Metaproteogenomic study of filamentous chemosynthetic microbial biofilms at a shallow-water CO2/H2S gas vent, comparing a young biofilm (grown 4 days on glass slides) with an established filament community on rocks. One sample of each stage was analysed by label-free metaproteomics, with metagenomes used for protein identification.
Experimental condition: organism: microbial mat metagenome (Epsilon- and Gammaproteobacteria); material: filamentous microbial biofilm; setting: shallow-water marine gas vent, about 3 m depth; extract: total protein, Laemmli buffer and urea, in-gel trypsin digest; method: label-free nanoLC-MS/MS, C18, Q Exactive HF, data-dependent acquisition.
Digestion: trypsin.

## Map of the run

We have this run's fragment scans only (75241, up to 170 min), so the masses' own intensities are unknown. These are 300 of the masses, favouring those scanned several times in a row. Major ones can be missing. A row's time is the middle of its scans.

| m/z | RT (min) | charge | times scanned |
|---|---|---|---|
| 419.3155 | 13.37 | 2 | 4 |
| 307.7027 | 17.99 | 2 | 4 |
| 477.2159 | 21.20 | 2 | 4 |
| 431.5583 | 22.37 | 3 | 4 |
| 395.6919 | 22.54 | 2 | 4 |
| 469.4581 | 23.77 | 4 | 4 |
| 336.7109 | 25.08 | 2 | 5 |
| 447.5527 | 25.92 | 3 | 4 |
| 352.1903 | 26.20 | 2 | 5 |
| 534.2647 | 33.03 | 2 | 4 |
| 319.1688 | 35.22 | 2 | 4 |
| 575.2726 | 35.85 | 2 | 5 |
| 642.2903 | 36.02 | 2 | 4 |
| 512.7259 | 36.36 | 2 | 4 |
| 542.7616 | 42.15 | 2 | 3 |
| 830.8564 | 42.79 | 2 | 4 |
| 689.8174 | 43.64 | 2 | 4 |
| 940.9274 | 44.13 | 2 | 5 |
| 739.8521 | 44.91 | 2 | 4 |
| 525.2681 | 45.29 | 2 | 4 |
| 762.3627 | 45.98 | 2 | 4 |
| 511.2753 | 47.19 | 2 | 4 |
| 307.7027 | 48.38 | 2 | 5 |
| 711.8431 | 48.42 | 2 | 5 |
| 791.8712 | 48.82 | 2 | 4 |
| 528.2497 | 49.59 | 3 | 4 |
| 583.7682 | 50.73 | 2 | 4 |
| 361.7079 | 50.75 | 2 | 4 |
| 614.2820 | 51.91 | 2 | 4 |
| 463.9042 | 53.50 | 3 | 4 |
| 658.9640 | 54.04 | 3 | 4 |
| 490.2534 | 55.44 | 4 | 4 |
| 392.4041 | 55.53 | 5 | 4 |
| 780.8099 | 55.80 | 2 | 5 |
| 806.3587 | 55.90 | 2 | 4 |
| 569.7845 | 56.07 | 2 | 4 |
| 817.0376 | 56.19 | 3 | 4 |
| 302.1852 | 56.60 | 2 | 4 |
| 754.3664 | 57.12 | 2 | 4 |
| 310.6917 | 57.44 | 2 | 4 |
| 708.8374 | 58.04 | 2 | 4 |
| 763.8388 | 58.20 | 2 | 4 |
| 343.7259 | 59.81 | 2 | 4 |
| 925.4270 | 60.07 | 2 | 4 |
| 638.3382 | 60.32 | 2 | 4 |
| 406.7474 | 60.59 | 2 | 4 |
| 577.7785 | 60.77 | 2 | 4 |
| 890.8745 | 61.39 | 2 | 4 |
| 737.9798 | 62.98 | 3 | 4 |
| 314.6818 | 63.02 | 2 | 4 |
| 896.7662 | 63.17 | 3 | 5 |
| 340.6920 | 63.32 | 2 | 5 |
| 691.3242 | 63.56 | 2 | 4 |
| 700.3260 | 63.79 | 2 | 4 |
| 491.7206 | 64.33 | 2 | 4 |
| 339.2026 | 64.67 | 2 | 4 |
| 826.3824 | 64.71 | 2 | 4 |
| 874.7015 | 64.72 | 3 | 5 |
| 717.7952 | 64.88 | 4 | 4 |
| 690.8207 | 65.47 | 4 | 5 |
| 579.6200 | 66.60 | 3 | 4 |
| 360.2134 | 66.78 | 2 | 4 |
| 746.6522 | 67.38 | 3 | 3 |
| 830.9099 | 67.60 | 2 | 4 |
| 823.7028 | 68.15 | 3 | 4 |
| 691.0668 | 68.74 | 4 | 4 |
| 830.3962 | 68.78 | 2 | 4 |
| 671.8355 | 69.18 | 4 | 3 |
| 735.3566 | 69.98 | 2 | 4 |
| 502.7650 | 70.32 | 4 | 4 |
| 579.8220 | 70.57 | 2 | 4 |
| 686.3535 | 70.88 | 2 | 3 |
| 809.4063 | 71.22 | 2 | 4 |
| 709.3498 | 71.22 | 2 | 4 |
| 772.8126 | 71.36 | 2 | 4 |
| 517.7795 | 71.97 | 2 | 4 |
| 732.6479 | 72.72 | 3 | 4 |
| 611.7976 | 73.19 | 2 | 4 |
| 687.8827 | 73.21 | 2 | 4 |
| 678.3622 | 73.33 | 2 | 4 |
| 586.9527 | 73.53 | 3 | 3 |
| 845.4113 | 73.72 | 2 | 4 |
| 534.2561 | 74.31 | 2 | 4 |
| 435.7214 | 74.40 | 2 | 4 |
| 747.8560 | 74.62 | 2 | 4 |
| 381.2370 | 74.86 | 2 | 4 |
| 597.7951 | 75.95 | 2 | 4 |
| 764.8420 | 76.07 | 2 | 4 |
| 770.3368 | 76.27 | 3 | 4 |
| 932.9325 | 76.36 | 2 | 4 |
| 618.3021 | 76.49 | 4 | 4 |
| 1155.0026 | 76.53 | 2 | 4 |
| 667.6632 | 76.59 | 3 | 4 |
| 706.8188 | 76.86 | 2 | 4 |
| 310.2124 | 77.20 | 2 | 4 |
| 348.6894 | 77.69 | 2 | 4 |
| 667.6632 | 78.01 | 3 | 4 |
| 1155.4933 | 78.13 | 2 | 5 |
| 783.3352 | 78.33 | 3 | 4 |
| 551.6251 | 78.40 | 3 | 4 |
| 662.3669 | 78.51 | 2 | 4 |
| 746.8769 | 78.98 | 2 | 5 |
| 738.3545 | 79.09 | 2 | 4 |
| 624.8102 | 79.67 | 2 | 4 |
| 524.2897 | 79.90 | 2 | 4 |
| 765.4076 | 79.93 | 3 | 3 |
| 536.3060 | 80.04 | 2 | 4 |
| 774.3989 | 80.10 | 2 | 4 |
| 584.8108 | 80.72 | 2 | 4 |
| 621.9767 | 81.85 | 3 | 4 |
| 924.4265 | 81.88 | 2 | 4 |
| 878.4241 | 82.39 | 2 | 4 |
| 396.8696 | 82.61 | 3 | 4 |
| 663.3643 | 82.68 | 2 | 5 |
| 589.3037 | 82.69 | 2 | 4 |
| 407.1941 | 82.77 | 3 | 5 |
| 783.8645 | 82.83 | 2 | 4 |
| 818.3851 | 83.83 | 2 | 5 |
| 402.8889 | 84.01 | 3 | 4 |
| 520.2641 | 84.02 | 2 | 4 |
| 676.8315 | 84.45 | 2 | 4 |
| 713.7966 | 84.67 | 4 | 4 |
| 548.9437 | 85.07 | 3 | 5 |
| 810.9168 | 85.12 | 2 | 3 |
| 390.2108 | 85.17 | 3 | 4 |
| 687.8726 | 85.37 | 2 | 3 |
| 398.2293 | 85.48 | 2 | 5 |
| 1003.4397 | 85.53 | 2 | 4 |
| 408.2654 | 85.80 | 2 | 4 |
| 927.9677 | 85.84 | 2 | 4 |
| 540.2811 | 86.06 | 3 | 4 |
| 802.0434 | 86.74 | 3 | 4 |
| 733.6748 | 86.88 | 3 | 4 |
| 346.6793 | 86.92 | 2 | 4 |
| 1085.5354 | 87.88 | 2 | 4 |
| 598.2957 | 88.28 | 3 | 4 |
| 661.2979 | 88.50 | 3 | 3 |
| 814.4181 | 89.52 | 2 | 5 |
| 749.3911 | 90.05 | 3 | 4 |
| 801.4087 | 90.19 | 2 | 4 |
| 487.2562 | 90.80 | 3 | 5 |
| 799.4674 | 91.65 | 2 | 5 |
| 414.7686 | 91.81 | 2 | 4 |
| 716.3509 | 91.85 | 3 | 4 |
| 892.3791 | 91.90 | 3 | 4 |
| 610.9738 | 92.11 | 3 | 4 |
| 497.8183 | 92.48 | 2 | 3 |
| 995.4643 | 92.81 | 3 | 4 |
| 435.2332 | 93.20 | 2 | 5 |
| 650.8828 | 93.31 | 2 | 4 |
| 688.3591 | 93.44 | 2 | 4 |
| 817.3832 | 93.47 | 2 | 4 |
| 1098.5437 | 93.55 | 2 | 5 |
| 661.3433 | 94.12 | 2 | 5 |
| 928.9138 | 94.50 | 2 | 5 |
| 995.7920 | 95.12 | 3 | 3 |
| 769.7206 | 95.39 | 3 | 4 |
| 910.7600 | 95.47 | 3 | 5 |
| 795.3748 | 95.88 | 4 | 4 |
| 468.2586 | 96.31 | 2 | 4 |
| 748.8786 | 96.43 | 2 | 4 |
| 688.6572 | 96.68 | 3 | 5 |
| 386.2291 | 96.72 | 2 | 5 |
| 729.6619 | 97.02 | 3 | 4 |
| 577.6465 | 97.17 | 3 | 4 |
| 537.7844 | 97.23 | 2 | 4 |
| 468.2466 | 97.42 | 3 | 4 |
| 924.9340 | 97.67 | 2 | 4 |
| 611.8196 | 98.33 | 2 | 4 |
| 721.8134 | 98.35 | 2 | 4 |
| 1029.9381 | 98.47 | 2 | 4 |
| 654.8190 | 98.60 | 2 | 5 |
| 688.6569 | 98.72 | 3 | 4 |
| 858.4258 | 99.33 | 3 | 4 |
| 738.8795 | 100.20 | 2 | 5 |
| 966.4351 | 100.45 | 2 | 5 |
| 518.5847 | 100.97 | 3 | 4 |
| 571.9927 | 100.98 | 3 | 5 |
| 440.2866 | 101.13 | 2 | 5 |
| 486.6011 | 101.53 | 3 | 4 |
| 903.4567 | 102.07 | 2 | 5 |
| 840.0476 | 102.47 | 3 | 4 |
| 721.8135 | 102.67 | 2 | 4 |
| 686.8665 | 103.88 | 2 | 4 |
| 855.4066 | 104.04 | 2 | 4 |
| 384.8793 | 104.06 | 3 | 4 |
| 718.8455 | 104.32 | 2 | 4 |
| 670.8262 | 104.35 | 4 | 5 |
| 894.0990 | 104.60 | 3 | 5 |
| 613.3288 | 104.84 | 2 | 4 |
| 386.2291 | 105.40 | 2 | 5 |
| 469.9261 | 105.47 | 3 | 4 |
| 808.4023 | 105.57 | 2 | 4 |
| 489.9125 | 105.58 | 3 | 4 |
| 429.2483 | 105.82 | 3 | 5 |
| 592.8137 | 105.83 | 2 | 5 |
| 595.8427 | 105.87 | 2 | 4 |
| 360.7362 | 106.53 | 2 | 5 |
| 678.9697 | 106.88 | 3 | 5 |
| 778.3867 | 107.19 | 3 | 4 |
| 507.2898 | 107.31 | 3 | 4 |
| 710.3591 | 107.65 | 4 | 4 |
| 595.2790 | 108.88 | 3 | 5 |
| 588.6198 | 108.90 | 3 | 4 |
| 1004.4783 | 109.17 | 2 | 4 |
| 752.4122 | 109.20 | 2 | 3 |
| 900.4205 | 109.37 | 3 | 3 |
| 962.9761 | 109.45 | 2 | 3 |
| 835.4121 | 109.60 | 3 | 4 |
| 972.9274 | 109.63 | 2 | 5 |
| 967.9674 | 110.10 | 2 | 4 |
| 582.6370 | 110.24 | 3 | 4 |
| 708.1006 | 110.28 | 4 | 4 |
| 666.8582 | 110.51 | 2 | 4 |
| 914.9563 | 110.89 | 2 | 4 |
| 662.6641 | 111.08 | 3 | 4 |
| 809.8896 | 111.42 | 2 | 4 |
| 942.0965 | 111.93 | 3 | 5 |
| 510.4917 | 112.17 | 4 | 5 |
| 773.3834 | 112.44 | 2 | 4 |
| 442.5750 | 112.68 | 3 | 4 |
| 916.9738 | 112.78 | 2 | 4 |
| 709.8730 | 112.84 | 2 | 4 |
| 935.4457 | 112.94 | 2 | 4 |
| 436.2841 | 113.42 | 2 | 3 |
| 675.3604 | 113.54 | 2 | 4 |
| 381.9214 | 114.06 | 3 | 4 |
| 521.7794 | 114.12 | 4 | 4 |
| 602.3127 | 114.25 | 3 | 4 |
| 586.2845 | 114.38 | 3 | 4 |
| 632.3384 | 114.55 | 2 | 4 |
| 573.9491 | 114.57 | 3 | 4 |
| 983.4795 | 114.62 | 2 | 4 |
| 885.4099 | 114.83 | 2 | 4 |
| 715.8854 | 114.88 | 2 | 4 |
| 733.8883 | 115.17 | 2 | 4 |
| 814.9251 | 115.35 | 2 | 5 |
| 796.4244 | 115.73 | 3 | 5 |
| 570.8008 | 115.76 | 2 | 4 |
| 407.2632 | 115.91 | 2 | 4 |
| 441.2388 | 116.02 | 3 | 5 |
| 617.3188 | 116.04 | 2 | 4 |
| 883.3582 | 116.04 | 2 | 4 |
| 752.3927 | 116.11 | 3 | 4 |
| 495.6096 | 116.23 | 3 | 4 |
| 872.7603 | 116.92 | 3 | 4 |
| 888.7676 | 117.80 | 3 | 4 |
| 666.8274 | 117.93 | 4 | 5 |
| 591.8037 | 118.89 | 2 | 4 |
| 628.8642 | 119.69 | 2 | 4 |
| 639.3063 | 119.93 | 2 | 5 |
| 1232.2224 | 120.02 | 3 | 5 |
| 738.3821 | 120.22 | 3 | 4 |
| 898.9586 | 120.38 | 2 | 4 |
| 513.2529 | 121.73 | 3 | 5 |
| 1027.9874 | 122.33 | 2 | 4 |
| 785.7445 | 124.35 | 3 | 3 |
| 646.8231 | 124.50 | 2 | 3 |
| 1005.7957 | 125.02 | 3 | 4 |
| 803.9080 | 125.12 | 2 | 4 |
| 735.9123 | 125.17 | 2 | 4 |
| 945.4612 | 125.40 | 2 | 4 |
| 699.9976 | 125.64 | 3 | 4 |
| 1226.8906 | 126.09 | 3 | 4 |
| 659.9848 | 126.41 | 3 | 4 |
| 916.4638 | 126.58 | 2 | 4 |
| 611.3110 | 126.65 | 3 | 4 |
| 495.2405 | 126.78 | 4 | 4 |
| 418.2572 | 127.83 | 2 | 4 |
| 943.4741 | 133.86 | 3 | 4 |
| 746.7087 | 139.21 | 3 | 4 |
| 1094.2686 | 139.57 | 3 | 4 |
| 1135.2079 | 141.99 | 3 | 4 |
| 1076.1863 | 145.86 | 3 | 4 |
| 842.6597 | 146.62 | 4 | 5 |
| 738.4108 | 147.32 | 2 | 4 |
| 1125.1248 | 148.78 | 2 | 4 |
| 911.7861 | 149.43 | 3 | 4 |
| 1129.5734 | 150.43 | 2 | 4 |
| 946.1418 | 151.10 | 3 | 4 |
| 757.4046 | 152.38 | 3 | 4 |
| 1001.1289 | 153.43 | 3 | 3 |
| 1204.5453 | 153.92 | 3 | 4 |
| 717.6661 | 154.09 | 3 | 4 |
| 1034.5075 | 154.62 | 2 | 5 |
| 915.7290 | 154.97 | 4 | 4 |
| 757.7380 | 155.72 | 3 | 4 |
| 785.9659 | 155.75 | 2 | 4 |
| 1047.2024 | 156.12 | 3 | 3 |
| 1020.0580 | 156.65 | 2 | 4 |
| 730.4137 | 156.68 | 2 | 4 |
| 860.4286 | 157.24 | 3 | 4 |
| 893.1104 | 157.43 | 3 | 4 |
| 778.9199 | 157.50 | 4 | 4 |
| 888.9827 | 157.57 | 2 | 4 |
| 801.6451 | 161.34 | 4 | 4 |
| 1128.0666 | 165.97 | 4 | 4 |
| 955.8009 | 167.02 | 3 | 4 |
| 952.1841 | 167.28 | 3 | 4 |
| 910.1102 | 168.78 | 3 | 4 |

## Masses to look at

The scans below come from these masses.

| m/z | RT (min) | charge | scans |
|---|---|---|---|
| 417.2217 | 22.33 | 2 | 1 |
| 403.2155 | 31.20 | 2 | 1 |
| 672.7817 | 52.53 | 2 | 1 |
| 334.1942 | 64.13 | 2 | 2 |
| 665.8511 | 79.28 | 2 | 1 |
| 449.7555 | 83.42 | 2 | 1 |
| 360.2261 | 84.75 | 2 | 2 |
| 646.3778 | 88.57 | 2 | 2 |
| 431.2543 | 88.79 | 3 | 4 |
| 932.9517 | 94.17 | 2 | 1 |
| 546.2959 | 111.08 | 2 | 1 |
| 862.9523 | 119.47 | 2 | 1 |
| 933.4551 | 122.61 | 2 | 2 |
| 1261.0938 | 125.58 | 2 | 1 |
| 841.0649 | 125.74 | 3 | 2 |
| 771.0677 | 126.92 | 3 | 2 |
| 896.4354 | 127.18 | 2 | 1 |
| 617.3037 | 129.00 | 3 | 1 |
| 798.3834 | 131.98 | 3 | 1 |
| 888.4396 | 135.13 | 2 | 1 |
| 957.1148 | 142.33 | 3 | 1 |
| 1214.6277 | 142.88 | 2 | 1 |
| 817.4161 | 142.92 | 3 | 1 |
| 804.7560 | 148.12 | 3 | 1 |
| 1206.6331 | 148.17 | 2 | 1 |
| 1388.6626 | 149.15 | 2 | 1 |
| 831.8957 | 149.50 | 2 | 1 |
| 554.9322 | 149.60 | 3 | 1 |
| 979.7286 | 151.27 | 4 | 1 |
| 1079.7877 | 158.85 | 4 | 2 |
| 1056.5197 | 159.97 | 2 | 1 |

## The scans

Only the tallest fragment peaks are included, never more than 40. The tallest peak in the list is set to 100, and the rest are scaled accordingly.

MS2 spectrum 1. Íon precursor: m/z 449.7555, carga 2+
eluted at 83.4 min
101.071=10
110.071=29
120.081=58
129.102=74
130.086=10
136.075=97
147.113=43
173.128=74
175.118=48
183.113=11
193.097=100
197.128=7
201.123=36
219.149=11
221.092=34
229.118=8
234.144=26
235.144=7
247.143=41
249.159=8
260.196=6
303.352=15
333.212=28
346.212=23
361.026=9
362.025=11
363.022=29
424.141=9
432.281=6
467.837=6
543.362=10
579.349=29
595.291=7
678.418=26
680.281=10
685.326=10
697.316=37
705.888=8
Ion assignments:
- 147.113: y1
- 234.144: y2
- 333.212: y3
- 432.281: y4
- 579.349: y5
- 678.418: y6
- 221.092: b2
- 129.102: y1-H2O
- 130.086: y1-NH3
- 193.097: a2
- 219.149: VF-CO internal
- 247.143: VF internal
- 346.212: VFV internal
- 120.081: Imm-F
- 136.075: Imm-Y
Ranking: {"GYVFVVSK": "highly likely"}

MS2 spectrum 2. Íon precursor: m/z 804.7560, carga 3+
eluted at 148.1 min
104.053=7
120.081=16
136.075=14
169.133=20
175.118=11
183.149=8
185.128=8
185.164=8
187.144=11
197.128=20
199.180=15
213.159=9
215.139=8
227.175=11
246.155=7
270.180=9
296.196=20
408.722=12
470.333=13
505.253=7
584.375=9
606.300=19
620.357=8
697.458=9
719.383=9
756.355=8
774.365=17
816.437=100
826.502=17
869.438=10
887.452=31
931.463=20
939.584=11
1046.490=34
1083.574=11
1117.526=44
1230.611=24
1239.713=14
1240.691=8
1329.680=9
Ion assignments:
- 175.118: y1
- 246.155: y2
- 505.253: y4
- 606.300: y5
- 719.383: y6
- 816.437: y7
- 408.722: y7 2+
- 931.463: y8
- 1046.490: y9
- 1117.526: y10
- 1230.611: y11
- 1329.680: y12
- 227.175: b2
- 774.365: b7
- 887.452: b8
- 1083.574: b10
- 756.355: b7-H2O
- 869.438: b8-H2O
- 199.180: a2
- 169.133: PV-CO internal
- 185.128: IA internal
- 185.164: VI-CO internal
- 187.144: LT-CO internal
- 197.128: PV internal
- 213.159: VI internal
- 215.139: LT internal
- 296.196: PVV internal
- 104.053: Imm-M
Ranking: {"LLMEETGIPVVIADDPLTC[+57.0215]VAR": "almost certain"}

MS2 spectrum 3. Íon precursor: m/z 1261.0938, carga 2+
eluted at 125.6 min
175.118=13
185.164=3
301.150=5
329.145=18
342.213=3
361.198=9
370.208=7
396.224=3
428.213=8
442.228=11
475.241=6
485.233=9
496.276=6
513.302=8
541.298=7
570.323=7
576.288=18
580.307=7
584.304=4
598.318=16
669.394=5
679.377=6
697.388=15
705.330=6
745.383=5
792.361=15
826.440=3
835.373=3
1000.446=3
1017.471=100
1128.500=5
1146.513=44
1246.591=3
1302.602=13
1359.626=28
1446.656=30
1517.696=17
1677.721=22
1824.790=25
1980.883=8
Ion assignments:
- 175.118: y1
- 361.198: y2
- 475.241: y3
- 576.288: y4
- 705.330: y5
- 792.361: y6
- 1017.471: y8
- 1146.513: y9
- 1302.602: y11
- 1359.626: y12
- 1446.656: y13
- 1517.696: y14
- 1677.721: y15
- 1824.790: y16
- 1980.883: y18
- 442.228: b5
- 541.298: b6
- 598.318: b7
- 697.388: b8
- 1000.446: y8-NH3
- 1128.500: y9-H2O
- 580.307: b7-H2O
- 679.377: b8-H2O
- 826.440: b9-H2O
- 185.164: a2
- 513.302: a6
- 570.323: a7
- 669.394: a8
- 301.150: SGGV internal
- 329.145: DGGV internal
Ranking: {"VLDGGVGVFC[+57.0215]ASGGVEPQSETNWR": "almost certain"}

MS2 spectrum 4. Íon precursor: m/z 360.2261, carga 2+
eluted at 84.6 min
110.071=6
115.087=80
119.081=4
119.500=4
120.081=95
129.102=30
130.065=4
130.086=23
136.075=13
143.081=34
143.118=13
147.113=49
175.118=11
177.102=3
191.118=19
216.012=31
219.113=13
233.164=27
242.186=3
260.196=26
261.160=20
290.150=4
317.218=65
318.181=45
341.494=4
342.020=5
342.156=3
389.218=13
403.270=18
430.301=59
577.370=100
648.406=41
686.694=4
Ion assignments:
- 147.113: y1
- 260.196: y2
- 317.218: y3
- 430.301: y4
- 577.370: y5
- 648.406: y6
- 143.081: b2
- 290.150: b3
- 129.102: y1-H2O
- 130.086: y1-NH3
- 242.186: y2-H2O
- 115.087: a2
- 191.118: AF-CO internal
- 219.113: AF internal
- 233.164: FL-CO internal
- 261.160: FL internal
- 318.181: FLG internal
- 389.218: AFLG internal
- 120.081: Imm-F
Ranking: {"AAFLGIK": "highly likely"}

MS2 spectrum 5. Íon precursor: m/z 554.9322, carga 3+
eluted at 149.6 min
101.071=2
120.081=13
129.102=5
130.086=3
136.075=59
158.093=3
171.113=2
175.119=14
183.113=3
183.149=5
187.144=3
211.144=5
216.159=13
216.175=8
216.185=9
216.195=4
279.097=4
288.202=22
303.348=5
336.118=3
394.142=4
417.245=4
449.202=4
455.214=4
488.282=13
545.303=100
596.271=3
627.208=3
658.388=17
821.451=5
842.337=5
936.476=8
Ion assignments:
- 175.119: y1
- 288.202: y2
- 417.245: y3
- 488.282: y4
- 545.303: y5
- 658.388: y6
- 821.451: y7
- 936.476: y8
- 171.113: b2
- 449.202: b4
- 596.271: b5
- 842.337: b7
- 158.093: y1-NH3
- 279.097: YD internal
- 336.118: GYD internal
- 394.142: DFM internal
- 120.081: Imm-F
- 136.075: Imm-Y
Ranking: {"IGYDFMDYLGAELR": "about even", "LGYDFMDYLGAELR": "about even"}
These differ only by I and L, which have the same mass.

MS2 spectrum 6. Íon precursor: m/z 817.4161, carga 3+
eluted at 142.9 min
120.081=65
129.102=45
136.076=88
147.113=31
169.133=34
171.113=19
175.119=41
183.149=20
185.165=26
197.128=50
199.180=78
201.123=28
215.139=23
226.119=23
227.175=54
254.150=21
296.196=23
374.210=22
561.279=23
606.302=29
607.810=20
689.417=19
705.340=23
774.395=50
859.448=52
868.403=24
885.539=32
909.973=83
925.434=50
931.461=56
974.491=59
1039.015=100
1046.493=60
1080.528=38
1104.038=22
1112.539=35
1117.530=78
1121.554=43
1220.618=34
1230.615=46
Ion assignments: nothing assigned
Ranking: no peptide assigned

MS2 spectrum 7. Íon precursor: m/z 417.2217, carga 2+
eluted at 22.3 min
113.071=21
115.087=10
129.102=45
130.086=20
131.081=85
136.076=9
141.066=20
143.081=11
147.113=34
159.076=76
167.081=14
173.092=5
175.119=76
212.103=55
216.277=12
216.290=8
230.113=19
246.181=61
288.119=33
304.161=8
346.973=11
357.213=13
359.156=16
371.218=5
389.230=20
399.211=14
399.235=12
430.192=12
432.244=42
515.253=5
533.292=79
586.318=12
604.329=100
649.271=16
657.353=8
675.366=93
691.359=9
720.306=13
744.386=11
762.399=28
Ion assignments:
- 147.113: y1
- 246.181: y2
- 432.244: y4
- 533.292: y5
- 604.329: y6
- 675.366: y7
- 762.399: y8
- 159.076: b2
- 230.113: b3
- 129.102: y1-H2O
- 130.086: y1-NH3
- 357.213: y3-H2O
- 586.318: y6-H2O
- 657.353: y7-H2O
- 744.386: y8-H2O
- 141.066: b2-H2O
- 212.103: b3-H2O
- 131.081: a2
- 115.087: AA-CO internal
- 143.081: AA internal
- 173.092: AT internal
- 288.119: TGE internal
- 359.156: ATGE internal
Ranking: {"ASAATGEVK": "almost certain"}

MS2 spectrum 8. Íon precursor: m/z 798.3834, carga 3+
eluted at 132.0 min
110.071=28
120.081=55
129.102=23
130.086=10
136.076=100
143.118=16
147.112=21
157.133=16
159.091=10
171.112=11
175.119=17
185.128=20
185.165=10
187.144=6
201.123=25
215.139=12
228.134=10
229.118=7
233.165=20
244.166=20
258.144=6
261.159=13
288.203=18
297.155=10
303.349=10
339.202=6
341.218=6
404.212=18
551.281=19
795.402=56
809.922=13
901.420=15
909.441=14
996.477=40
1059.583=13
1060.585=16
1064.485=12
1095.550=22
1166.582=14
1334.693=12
Ion assignments:
- 147.112: y1
- 404.212: y4
- 551.281: y5
- 795.402: y7
- 909.441: y8
- 996.477: y9
- 1095.550: y10
- 1166.582: y11
- 185.128: b2
- 901.420: b10
- 1064.485: b11
- 129.102: y1-H2O
- 130.086: y1-NH3
- 258.144: y2-H2O
- 339.202: b4-H2O
- 157.133: a2
- 143.118: AV-CO internal
- 171.112: AV internal
- 120.081: Imm-F
- 136.076: Imm-Y
Ranking: {"IAATAADTEGYYAVSNPFFGAEK": "almost certain"}

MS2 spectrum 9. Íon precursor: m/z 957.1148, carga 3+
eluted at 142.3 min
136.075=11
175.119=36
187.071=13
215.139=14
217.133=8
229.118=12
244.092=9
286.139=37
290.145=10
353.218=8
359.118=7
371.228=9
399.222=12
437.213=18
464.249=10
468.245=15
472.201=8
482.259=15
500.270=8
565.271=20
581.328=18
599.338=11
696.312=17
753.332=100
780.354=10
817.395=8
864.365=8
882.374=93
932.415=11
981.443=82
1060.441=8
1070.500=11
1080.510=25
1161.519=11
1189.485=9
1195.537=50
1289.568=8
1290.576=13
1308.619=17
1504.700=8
Ion assignments:
- 175.119: y1
- 290.145: y2
- 437.213: y3
- 565.271: y4
- 187.071: b2
- 286.139: b3
- 399.222: b4
- 500.270: b5
- 599.338: b6
- 482.259: b5-H2O
- 581.328: b6-H2O
- 371.228: a4
- 472.201: NELD internal
Ranking: {"EGVITVEEGTSLSNELDVVEGM[+15.9949]QFDR": "more likely than not", "EGVITVEEGSGLEDELDVVEGM[+15.9949]QFDR at M+1": "less likely"}
Another sequence also explains some of the peaks.

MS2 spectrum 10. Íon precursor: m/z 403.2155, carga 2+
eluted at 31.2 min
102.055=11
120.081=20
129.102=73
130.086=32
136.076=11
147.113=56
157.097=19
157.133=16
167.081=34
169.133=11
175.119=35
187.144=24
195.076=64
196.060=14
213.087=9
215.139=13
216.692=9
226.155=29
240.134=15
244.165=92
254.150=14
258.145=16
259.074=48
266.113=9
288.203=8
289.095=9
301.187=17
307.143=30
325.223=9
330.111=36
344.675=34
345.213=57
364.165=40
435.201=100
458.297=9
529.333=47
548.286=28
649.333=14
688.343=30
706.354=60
Ion assignments:
- 147.113: y1
- 307.143: y2
- 364.165: y3
- 435.201: y4
- 548.286: y5
- 649.333: y6
- 706.354: y7
- 157.097: b2
- 258.145: b3
- 130.086: y1-NH3
- 688.343: y7-H2O
- 344.675: y7-H2O 2+
- 240.134: b3-H2O
- 129.102: a2
- 187.144: TI-CO internal
- 215.139: TI internal
- 289.095: AGC[+57.0215] internal
Ranking: {"VGTIAGC[+57.0215]K": "almost certain"}

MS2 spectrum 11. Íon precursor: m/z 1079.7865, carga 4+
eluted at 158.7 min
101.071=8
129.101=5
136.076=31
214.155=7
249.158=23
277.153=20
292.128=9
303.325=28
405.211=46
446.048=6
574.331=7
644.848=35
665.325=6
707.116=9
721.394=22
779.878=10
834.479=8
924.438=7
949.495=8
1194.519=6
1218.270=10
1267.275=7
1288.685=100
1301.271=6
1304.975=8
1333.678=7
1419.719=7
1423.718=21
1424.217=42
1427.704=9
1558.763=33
Ion assignments:
- 574.331: y5
- 721.394: y6
- 834.479: y7
- 949.495: y8
- 1288.685: y11
- 644.848: y11 2+
- 1419.719: y12
- 1423.718: y24 2+
- 277.153: b2
- 1194.519: b10
- 249.158: a2
- 101.071: Imm-Q
- 136.076: Imm-Y
- 1424.217: y24 2+ isotope
Ranking: {"IYELM[+15.9949]NAVDEYIPEPVRETDKDFLMPIEDIFTIQGR": "highly likely"}

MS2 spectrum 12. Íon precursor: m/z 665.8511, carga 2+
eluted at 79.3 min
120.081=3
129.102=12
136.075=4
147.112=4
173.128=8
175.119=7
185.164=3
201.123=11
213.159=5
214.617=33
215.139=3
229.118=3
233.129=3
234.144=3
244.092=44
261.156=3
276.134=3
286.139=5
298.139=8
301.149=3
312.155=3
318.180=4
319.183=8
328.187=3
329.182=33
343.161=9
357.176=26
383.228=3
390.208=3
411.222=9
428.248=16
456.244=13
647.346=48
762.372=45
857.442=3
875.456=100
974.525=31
Ion assignments:
- 175.119: y1
- 390.208: y3
- 647.346: y6
- 762.372: y7
- 875.456: y8
- 974.525: y9
- 244.092: b3
- 357.176: b4
- 456.244: b5
- 857.442: y8-H2O
- 329.182: a4
- 428.248: a5
- 173.128: SI-CO internal
- 185.164: LV-CO internal
- 201.123: SI internal
- 213.159: LV internal
- 229.118: DL internal
- 286.139: GDL internal
- 328.187: DLV internal
Ranking: {"AGDLVIDGSIQSR": "almost certain"}

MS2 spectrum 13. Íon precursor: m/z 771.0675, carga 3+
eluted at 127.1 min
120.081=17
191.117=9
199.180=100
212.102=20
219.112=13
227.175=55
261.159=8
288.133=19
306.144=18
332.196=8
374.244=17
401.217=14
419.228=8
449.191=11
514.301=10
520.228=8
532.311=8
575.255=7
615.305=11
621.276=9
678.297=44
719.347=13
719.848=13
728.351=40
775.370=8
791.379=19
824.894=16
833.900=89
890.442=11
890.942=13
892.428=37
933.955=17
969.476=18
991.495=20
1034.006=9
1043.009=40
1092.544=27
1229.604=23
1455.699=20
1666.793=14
Ion assignments:
- 449.191: y4
- 520.228: y5
- 621.276: y6
- 678.297: y7
- 791.379: y8
- 892.428: y9
- 991.495: y10
- 1092.544: y11
- 1229.604: y12
- 615.305: y12 2+
- 1455.699: y14
- 728.351: y14 2+
- 1666.793: y16
- 833.900: y16 2+
- 890.442: y17 2+
- 933.955: y18 2+
- 969.476: y19 2+
- 1043.009: y20 2+
- 227.175: b2
- 374.244: b3
- 532.311: b5
- 719.347: y14-H2O 2+
- 824.894: y16-H2O 2+
- 1034.006: y20-H2O 2+
- 514.301: b5-H2O
- 199.180: a2
- 191.117: FA-CO internal
- 212.102: PN internal
- 219.112: FA internal
- 261.159: IF internal
- 288.133: FAS-H2O internal
- 306.144: FAS internal
- 332.196: IFA internal
- 419.228: IFAS internal
- 575.255: PNPEH internal
- 120.081: Imm-F
- 719.848: y14-H2O 2+ isotope
- 890.942: y17 2+ isotope
Ranking: {"IIFASLPNPEHTVTIGTAGC[+57.0215]GR": "almost certain"}

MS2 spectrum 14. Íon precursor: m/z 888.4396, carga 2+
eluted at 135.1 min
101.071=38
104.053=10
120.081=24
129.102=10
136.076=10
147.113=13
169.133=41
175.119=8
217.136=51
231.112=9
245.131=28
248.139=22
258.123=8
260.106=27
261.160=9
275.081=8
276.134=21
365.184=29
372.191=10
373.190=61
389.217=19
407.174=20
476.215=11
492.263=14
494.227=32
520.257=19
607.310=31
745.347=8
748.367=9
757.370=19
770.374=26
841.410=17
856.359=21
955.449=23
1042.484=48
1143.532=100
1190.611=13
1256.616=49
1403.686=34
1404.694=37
Ion assignments:
- 147.113: y1
- 365.184: y3
- 494.227: y4
- 607.310: y5
- 770.374: y6
- 841.410: y7
- 955.449: y8
- 1042.484: y9
- 1143.532: y10
- 1256.616: y11
- 1403.686: y12
- 245.131: b2
- 373.190: b3
- 520.257: b4
- 129.102: y1-H2O
- 476.215: y4-H2O
- 757.370: y13-H2O 2+
- 217.136: a2
- 492.263: a4
- 248.139: QF-CO internal
- 260.106: MQ internal
- 261.160: FL internal
- 276.134: QF internal
- 389.217: QFL internal
- 407.174: MQF internal
- 101.071: Imm-Q
- 104.053: Imm-M
- 120.081: Imm-F
- 136.076: Imm-Y
- 1404.694: y12 isotope
Ranking: {"LMQFLTSNAYIESMK": "almost certain"}

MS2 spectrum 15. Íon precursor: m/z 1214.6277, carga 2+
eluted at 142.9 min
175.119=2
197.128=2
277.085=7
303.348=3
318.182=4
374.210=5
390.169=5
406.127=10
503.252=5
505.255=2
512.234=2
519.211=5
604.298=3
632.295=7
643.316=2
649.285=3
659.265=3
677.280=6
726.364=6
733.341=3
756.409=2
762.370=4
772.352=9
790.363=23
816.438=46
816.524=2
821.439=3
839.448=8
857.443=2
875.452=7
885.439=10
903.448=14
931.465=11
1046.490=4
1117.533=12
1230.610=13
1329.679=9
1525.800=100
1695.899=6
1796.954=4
Compared with scan 2, the neutral mass is about 15.99 Da heavier. Shared peaks include scan 2's y1, y4, y7, y8, y9, y10, y11 and y12. Moved by the same mass: scan 2's b7 to 790.363, b8 to 903.448.
Ion assignments:
- 175.119: y1
- 505.255: y4
- 816.438: y7
- 931.465: y8
- 1046.490: y9
- 1117.533: y10
- 1230.610: y11
- 1329.679: y12
- 1525.800: y14
- 1695.899: y16
- 1796.954: y17
- 374.210: b3
- 503.252: b4
- 632.295: b5
- 733.341: b6
- 790.363: b7
- 903.448: b8
- 839.448: y16-H2O 2+
- 726.364: b7-CH4SO
- 772.352: b7-H2O
- 885.439: b8-H2O
- 604.298: a5
- 762.370: a7
- 875.452: a8
- 197.128: PV internal
- 277.085: M[+15.9949]E internal
- 390.169: LM[+15.9949]E internal
- 406.127: M[+15.9949]EE internal
- 519.211: LM[+15.9949]EE internal
Ranking: {"LLM[+15.9949]EETGIPVVIADDPLTC[+57.0215]VAR": "almost certain"}

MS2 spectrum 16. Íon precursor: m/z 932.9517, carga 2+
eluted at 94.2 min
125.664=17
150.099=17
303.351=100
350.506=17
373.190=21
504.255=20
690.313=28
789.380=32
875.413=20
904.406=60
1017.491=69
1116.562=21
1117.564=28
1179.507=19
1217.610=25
Ion assignments:
- 504.255: y5
- 690.313: y7
- 789.380: y8
- 904.406: y9
- 1017.491: y10
- 1116.562: y11
- 1217.610: y12
- 373.190: b3
- 1117.564: y11 isotope
Ranking: {"MIQM[+15.9949]QTVLDVADNSGAR": "highly likely"}

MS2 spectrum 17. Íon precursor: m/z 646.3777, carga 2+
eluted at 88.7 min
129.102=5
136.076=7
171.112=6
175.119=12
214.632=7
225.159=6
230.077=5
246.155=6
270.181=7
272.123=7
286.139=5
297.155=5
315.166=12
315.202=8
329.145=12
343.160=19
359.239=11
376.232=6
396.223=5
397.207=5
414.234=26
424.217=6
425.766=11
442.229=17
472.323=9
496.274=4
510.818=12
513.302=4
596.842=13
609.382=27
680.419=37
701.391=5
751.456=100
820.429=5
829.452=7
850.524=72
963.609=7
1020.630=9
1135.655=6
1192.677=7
Ion assignments:
- 175.119: y1
- 246.155: y2
- 359.239: y3
- 472.323: y4
- 609.382: y5
- 680.419: y6
- 751.456: y7
- 376.232: y7 2+
- 850.524: y8
- 425.766: y8 2+
- 963.609: y9
- 1020.630: y10
- 510.818: y10 2+
- 1135.655: y11
- 1192.677: y12
- 596.842: y12 2+
- 272.123: b3
- 329.145: b4
- 442.229: b5
- 820.429: b9
- 424.217: b5-H2O
- 129.102: a2
- 414.234: a5
- 171.112: GL internal
- 230.077: GDG internal
- 270.181: GLV internal
- 286.139: DGL internal
- 343.160: GDGL internal
Ranking: {"VGDGLVAAHIIAR": "more likely than not", "VGDGIVAAHIIAR": "less likely"}
These differ only by I and L, which have the same mass.

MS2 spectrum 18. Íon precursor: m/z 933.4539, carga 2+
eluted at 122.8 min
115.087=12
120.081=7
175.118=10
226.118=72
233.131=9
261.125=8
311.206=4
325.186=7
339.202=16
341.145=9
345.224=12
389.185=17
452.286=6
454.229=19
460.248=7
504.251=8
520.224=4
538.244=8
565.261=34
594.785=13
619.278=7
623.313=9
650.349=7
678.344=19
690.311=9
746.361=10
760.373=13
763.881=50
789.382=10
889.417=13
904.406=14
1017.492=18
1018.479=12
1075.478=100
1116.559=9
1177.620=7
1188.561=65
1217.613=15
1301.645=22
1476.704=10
Ion assignments:
- 175.118: y1
- 504.251: y5
- 619.278: y6
- 690.311: y7
- 789.382: y8
- 904.406: y9
- 1017.492: y10
- 1116.559: y11
- 1217.613: y12
- 1476.704: y14
- 261.125: b2
- 389.185: b3
- 520.224: b4
- 325.186: b3-CH4SO
- 233.131: a2
Ranking: {"M[+15.9949]IQMQTVLDVADNSGAR at M+1": "almost certain"}

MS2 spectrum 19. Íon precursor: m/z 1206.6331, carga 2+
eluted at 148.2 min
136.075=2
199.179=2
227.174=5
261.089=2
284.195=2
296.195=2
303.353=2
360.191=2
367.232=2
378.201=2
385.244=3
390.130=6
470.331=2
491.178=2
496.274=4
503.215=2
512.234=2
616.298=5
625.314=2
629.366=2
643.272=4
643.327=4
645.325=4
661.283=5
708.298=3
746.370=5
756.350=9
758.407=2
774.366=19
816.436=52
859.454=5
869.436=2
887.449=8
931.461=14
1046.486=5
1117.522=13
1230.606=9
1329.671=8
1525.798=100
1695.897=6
The same neutral mass as scan 2, in a different charge state and at about the same time. Recurring here: scan 2's b7, b8, y7, y8, y9, y10, y11 and y12.
Ion assignments:
- 816.436: y7
- 931.461: y8
- 1046.486: y9
- 1117.522: y10
- 1230.606: y11
- 1329.671: y12
- 1525.798: y14
- 1695.897: y16
- 227.174: b2
- 616.298: b5
- 774.366: b7
- 887.449: b8
- 756.350: b7-H2O
- 869.436: b8-H2O
- 199.179: a2
- 746.370: a7
- 859.454: a8
- 261.089: ME internal
- 284.195: VIA internal
- 296.195: PVV internal
- 367.232: GIPV internal
- 390.130: MEE internal
- 491.178: MEET internal
- 503.215: LMEE internal
Ranking: {"LLMEETGIPVVIADDPLTC[+57.0215]VAR": "almost certain"}

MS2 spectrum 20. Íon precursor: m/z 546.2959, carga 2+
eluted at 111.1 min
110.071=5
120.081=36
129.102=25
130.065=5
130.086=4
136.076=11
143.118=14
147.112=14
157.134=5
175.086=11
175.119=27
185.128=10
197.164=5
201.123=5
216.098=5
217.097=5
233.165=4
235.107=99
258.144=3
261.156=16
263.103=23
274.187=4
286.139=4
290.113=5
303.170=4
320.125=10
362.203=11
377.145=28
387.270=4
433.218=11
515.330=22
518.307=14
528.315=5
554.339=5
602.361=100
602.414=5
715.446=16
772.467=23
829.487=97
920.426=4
Ion assignments:
- 175.119: y1
- 274.187: y2
- 387.270: y3
- 515.330: y5
- 602.361: y6
- 715.446: y7
- 772.467: y8
- 829.487: y9
- 263.103: b2
- 320.125: b3
- 377.145: b4
- 235.107: a2
- 157.134: AL-CO internal
- 185.128: AL internal
- 201.123: IS internal
- 216.098: SGA internal
- 258.144: GIS internal
- 120.081: Imm-F
Ranking: {"DFGGISGALVR": "almost certain"}

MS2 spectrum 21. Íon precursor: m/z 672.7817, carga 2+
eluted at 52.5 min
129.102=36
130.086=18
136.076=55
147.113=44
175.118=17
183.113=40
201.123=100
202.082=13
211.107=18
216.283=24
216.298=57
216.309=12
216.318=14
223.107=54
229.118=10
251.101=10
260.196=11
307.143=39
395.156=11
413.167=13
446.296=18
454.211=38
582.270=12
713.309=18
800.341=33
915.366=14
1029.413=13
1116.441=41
Ion assignments:
- 147.113: y1
- 307.143: y2
- 454.211: y3
- 582.270: y4
- 713.309: y5
- 800.341: y6
- 915.366: y7
- 1029.413: y8
- 1116.441: y9
- 229.118: b2
- 129.102: y1-H2O
- 130.086: y1-NH3
- 211.107: b2-H2O
- 413.167: b4-NH3
- 201.123: a2
- 202.082: SN internal
Ranking: {"EVSNDSMQFC[+57.0215]K": "almost certain"}

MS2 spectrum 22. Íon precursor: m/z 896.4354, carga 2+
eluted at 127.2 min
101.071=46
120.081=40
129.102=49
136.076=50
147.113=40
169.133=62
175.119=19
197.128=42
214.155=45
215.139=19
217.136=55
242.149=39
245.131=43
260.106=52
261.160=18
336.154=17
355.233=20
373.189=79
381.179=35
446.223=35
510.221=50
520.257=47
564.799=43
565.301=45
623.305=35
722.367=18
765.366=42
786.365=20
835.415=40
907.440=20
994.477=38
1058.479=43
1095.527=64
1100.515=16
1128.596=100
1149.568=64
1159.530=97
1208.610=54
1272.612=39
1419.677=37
Against scan 14, the neutral mass is about 15.99 Da heavier. Shared peaks include that scan's b2, b3, b4 and y1. Moved by the same mass: scan 14's y3 to 381.179, y4 to 510.221, y5 to 623.305, y6 to 786.365, y9 to 1058.479.
Ion assignments:
- 147.113: y1
- 381.179: y3
- 510.221: y4
- 623.305: y5
- 786.365: y6
- 1058.479: y9
- 1159.530: y10
- 1272.612: y11
- 1419.677: y12
- 245.131: b2
- 373.189: b3
- 520.257: b4
- 129.102: y1-H2O
- 446.223: y4-CH4SO
- 722.367: y6-CH4SO
- 994.477: y9-CH4SO
- 1095.527: y10-CH4SO
- 1208.610: y11-CH4SO
- 765.366: y13-H2O 2+
- 217.136: a2
- 197.128: LT-H2O internal
- 215.139: LT internal
- 260.106: MQ internal
- 261.160: FL internal
- 101.071: Imm-Q
- 120.081: Imm-F
- 136.076: Imm-Y
Ranking: {"LMQFLTSNAYIESM[+15.9949]K": "almost certain"}

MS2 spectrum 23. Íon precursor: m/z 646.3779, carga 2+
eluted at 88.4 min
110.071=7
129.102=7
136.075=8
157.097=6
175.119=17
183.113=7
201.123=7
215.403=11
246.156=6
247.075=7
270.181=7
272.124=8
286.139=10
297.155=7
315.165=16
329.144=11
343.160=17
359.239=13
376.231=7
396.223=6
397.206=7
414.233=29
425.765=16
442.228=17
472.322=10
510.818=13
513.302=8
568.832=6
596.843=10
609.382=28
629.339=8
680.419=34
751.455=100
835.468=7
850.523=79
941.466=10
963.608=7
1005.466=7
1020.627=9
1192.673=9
Ion assignments:
- 175.119: y1
- 246.156: y2
- 359.239: y3
- 472.322: y4
- 609.382: y5
- 680.419: y6
- 751.455: y7
- 376.231: y7 2+
- 850.523: y8
- 425.765: y8 2+
- 963.608: y9
- 1020.627: y10
- 510.818: y10 2+
- 1192.673: y12
- 596.843: y12 2+
- 157.097: b2
- 272.124: b3
- 329.144: b4
- 442.228: b5
- 129.102: a2
- 414.233: a5
- 270.181: GLV internal
- 286.139: DGL internal
- 343.160: GDGL internal
- 110.071: Imm-H
Ranking: {"VGDGLVAAHIIAR": "more likely than not", "VGDGIVAAHIIAR": "less likely"}
These differ only by I and L, which have the same mass.

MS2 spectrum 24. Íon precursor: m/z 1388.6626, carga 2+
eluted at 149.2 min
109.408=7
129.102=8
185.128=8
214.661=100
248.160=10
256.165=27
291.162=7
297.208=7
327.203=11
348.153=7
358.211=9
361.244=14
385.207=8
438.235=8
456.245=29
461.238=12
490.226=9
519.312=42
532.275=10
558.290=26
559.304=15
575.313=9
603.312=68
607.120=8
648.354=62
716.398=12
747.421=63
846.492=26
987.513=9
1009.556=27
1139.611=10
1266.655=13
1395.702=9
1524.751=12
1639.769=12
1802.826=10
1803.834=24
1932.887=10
Ion assignments:
- 248.160: y2
- 361.244: y3
- 519.312: y5
- 648.354: y6
- 747.421: y7
- 846.492: y8
- 1009.556: y9
- 1266.655: y11
- 1395.702: y12
- 1524.751: y13
- 1639.769: y14
- 1802.826: y15
- 256.165: b3
- 327.203: b4
- 456.245: b5
- 603.312: b6
- 716.398: b7
- 129.102: y1-H2O
- 438.235: b5-H2O
- 575.313: a6
- 185.128: AL internal
- 348.153: AEF internal
- 385.207: ALAE internal
- 461.238: LAEF internal
Ranking: {"AALAEFIEEYDEEQEYVVEGTITK": "almost certain"}

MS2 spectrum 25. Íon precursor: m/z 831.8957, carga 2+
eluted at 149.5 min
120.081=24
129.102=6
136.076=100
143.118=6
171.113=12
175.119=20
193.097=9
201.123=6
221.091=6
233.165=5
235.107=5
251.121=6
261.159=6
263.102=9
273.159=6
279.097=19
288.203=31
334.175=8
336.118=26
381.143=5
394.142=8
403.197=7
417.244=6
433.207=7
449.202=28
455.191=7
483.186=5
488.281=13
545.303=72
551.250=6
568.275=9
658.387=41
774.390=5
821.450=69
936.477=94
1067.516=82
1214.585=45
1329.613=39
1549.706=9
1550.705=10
Ion assignments:
- 175.119: y1
- 288.203: y2
- 417.244: y3
- 488.281: y4
- 545.303: y5
- 658.387: y6
- 821.450: y7
- 936.477: y8
- 1067.516: y9
- 1214.585: y10
- 1329.613: y11
- 1549.706: y13
- 171.113: b2
- 334.175: b3
- 449.202: b4
- 143.118: a2
- 193.097: GY-CO internal
- 221.091: GY internal
- 235.107: DF-CO internal
- 263.102: DF internal
- 279.097: YD internal
- 336.118: GYD internal
- 394.142: DFM internal
- 483.186: GYDF internal
- 120.081: Imm-F
- 136.076: Imm-Y
- 1550.705: y13 isotope
Ranking: {"IGYDFMDYLGAELR": "about even", "LGYDFMDYLGAELR": "about even"}
These differ only by I and L, which have the same mass.

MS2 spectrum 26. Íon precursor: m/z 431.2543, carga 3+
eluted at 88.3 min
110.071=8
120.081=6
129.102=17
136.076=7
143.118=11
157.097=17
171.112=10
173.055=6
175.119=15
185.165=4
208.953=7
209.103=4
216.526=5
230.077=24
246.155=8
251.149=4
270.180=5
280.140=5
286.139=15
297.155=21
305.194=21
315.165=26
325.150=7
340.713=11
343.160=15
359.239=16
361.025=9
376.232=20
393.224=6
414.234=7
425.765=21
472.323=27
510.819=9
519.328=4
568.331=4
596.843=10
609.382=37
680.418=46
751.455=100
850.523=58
Ion assignments:
- 175.119: y1
- 246.155: y2
- 359.239: y3
- 472.323: y4
- 609.382: y5
- 305.194: y5 2+
- 680.418: y6
- 340.713: y6 2+
- 751.455: y7
- 376.232: y7 2+
- 850.523: y8
- 425.765: y8 2+
- 510.819: y10 2+
- 568.331: y11 2+
- 596.843: y12 2+
- 157.097: b2
- 129.102: a2
- 143.118: GL-CO internal
- 171.112: GL internal
- 173.055: GD internal
- 209.103: AH internal
- 230.077: GDG internal
- 251.149: HI internal
- 270.180: GLV internal
- 280.140: AAH internal
- 286.139: DGL internal
- 343.160: GDGL internal
- 393.224: AAHI internal
- 110.071: Imm-H
Ranking: {"VGDGLVAAHIIAR": "more likely than not", "VGDGIVAAHIIAR": "less likely"}
These differ only by I and L, which have the same mass.

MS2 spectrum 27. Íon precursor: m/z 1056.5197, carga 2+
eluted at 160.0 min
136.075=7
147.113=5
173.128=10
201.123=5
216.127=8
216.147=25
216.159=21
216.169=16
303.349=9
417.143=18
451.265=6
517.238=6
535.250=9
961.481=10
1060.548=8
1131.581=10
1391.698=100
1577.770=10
Ion assignments: nothing assigned
Ranking: no peptide assigned

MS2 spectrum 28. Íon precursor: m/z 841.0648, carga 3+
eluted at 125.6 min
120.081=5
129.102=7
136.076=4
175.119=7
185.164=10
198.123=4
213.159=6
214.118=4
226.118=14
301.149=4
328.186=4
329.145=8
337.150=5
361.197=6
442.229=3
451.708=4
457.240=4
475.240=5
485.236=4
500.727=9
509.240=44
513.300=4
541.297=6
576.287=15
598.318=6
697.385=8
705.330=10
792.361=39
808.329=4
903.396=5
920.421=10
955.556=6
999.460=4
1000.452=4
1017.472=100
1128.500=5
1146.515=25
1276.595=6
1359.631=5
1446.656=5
The same neutral mass as scan 3, at another charge and at about the same time. Recurring here: scan 3's y3, y4, y5, y6, y8, y9, y12 and y13.
Ion assignments:
- 175.119: y1
- 361.197: y2
- 475.240: y3
- 576.287: y4
- 705.330: y5
- 792.361: y6
- 920.421: y7
- 1017.472: y8
- 509.240: y8 2+
- 1146.515: y9
- 1359.631: y12
- 1446.656: y13
- 213.159: b2
- 328.186: b3
- 442.229: b5
- 541.297: b6
- 598.318: b7
- 697.385: b8
- 1276.595: b14
- 903.396: y7-NH3
- 451.708: y7-H2O 2+
- 999.460: y8-H2O
- 1000.452: y8-NH3
- 500.727: y8-NH3 2+
- 1128.500: y9-H2O
- 185.164: a2
- 513.300: a6
- 198.123: PQ-CO internal
- 214.118: GGV internal
- 226.118: PQ internal
- 301.149: SGGV internal
- 329.145: DGGV internal
- 120.081: Imm-F
Ranking: {"VLDGGVGVFC[+57.0215]ASGGVEPQSETNWR": "almost certain"}

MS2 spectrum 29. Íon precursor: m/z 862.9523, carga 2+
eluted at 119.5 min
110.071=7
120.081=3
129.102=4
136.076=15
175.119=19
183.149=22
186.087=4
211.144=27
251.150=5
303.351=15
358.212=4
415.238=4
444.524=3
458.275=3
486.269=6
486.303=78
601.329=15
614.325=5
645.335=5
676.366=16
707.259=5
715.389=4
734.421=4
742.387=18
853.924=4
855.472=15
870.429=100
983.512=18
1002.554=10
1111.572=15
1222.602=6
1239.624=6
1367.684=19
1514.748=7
Ion assignments:
- 175.119: y1
- 486.303: y4
- 601.329: y5
- 870.429: y8
- 983.512: y9
- 1111.572: y10
- 1367.684: y13
- 1514.748: y14
- 211.144: b2
- 358.212: b3
- 415.238: b4
- 486.269: b5
- 614.325: b6
- 742.387: b7
- 855.472: b8
- 1222.602: y11-NH3
- 183.149: a2
- 458.275: a5
- 120.081: Imm-F
Ranking: {"PLFGAQQIPGDDPTLR": "almost certain"}

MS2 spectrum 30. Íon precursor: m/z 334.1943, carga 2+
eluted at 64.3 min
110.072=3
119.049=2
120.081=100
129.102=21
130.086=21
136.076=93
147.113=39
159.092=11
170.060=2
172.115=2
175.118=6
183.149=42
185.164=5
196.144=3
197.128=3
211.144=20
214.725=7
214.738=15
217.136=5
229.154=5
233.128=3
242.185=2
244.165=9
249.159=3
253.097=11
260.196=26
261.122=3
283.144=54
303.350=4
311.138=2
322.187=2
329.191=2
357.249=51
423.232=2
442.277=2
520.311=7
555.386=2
Ion assignments: nothing assigned
Ranking: no peptide assigned

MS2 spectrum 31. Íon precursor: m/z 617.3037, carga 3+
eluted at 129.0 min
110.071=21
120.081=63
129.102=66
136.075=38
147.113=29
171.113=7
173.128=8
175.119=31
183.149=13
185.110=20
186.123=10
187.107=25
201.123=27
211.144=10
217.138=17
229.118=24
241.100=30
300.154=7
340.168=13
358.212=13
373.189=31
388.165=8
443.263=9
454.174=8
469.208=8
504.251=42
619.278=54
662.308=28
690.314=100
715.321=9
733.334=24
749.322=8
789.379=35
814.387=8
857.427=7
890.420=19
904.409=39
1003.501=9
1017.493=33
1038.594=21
Ion assignments:
- 175.119: y1
- 504.251: y5
- 619.278: y6
- 690.314: y7
- 789.379: y8
- 904.409: y9
- 1017.493: y10
- 373.189: b3
- 733.334: b6
- 715.321: b6-H2O
- 814.387: b7-H2O
- 217.138: a2
- 171.113: VA internal
- 173.128: TV-CO internal
- 201.123: TV internal
- 229.118: LD internal
- 388.165: QMQ internal
Ranking: {"MIQMQTVLDVADNSGAR at M+1": "almost certain"}

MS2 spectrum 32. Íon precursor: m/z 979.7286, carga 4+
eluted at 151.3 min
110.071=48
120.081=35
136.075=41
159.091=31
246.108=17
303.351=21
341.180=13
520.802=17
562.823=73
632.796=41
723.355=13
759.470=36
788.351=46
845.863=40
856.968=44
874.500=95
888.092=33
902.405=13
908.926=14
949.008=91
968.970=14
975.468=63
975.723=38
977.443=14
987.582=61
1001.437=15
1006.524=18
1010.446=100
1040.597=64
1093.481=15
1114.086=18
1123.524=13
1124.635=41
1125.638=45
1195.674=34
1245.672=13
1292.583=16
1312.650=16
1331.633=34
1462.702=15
Ion assignments:
- 759.470: y7
- 874.500: y8
- 987.582: y9
- 1124.635: y10
- 562.823: y10 2+
- 1195.674: y11
- 856.968: y16 2+
- 949.008: y18 2+
- 1006.524: y19 2+
- 1331.633: y25 2+
- 888.092: y25 3+
- 1462.702: y27 2+
- 975.468: y27 3+
- 246.108: b3
- 341.180: b4-H2O
- 110.071: Imm-H
- 120.081: Imm-F
- 136.075: Imm-Y
- 1125.638: y10 isotope
Ranking: {"TGSITSFQAVYVPADDLTDPSPATTFAHLDATLVLSR, carrying a calcium ion in place of two protons (+37.947 Da) at an undetermined site": "about even"}

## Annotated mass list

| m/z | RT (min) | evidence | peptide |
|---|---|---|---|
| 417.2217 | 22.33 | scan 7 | ASAATGEVK |
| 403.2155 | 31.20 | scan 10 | VGTIAGC[+57.0215]K |
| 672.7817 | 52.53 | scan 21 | EVSNDSMQFC[+57.0215]K |
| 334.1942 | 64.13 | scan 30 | not assigned |
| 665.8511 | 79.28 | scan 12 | AGDLVIDGSIQSR |
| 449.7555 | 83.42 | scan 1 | GYVFVVSK |
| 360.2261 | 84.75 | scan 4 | AAFLGIK |
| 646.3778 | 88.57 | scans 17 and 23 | VGDGLVAAHIIAR (I or L uncertain) |
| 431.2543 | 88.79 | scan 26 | VGDGLVAAHIIAR (I or L uncertain) |
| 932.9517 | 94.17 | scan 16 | MIQM[+15.9949]QTVLDVADNSGAR |
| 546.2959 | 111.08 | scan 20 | DFGGISGALVR |
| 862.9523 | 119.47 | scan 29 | PLFGAQQIPGDDPTLR |
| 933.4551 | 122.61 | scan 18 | M[+15.9949]IQMQTVLDVADNSGAR at M+1 |
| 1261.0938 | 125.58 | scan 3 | VLDGGVGVFC[+57.0215]ASGGVEPQSETNWR |
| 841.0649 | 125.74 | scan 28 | VLDGGVGVFC[+57.0215]ASGGVEPQSETNWR |
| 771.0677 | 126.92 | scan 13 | IIFASLPNPEHTVTIGTAGC[+57.0215]GR |
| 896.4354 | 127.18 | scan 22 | LMQFLTSNAYIESM[+15.9949]K |
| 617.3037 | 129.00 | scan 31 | MIQMQTVLDVADNSGAR at M+1 |
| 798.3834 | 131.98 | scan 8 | IAATAADTEGYYAVSNPFFGAEK |
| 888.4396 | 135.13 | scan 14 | LMQFLTSNAYIESMK |
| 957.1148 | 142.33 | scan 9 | EGVITVEEGTSLSNELDVVEGM[+15.9949]QFDR (uncertain) |
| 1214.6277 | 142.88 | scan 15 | LLM[+15.9949]EETGIPVVIADDPLTC[+57.0215]VAR |
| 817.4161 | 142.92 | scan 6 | not assigned |
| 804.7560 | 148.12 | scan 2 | LLMEETGIPVVIADDPLTC[+57.0215]VAR |
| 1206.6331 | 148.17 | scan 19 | LLMEETGIPVVIADDPLTC[+57.0215]VAR |
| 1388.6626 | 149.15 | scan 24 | AALAEFIEEYDEEQEYVVEGTITK |
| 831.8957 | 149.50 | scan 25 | IGYDFMDYLGAELR (I or L uncertain) |
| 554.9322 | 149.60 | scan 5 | IGYDFMDYLGAELR (I or L uncertain) |
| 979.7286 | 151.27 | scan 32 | TGSITSFQAVYVPADDLTDPSPATTFAHLDATLVLSR and a calcium ion in place of two protons (+37.947 Da), position not fixed by the fragments (only a guess) |
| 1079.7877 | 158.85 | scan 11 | IYELM[+15.9949]NAVDEYIPEPVRETDKDFLMPIEDIFTIQGR |
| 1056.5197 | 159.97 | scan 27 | not assigned |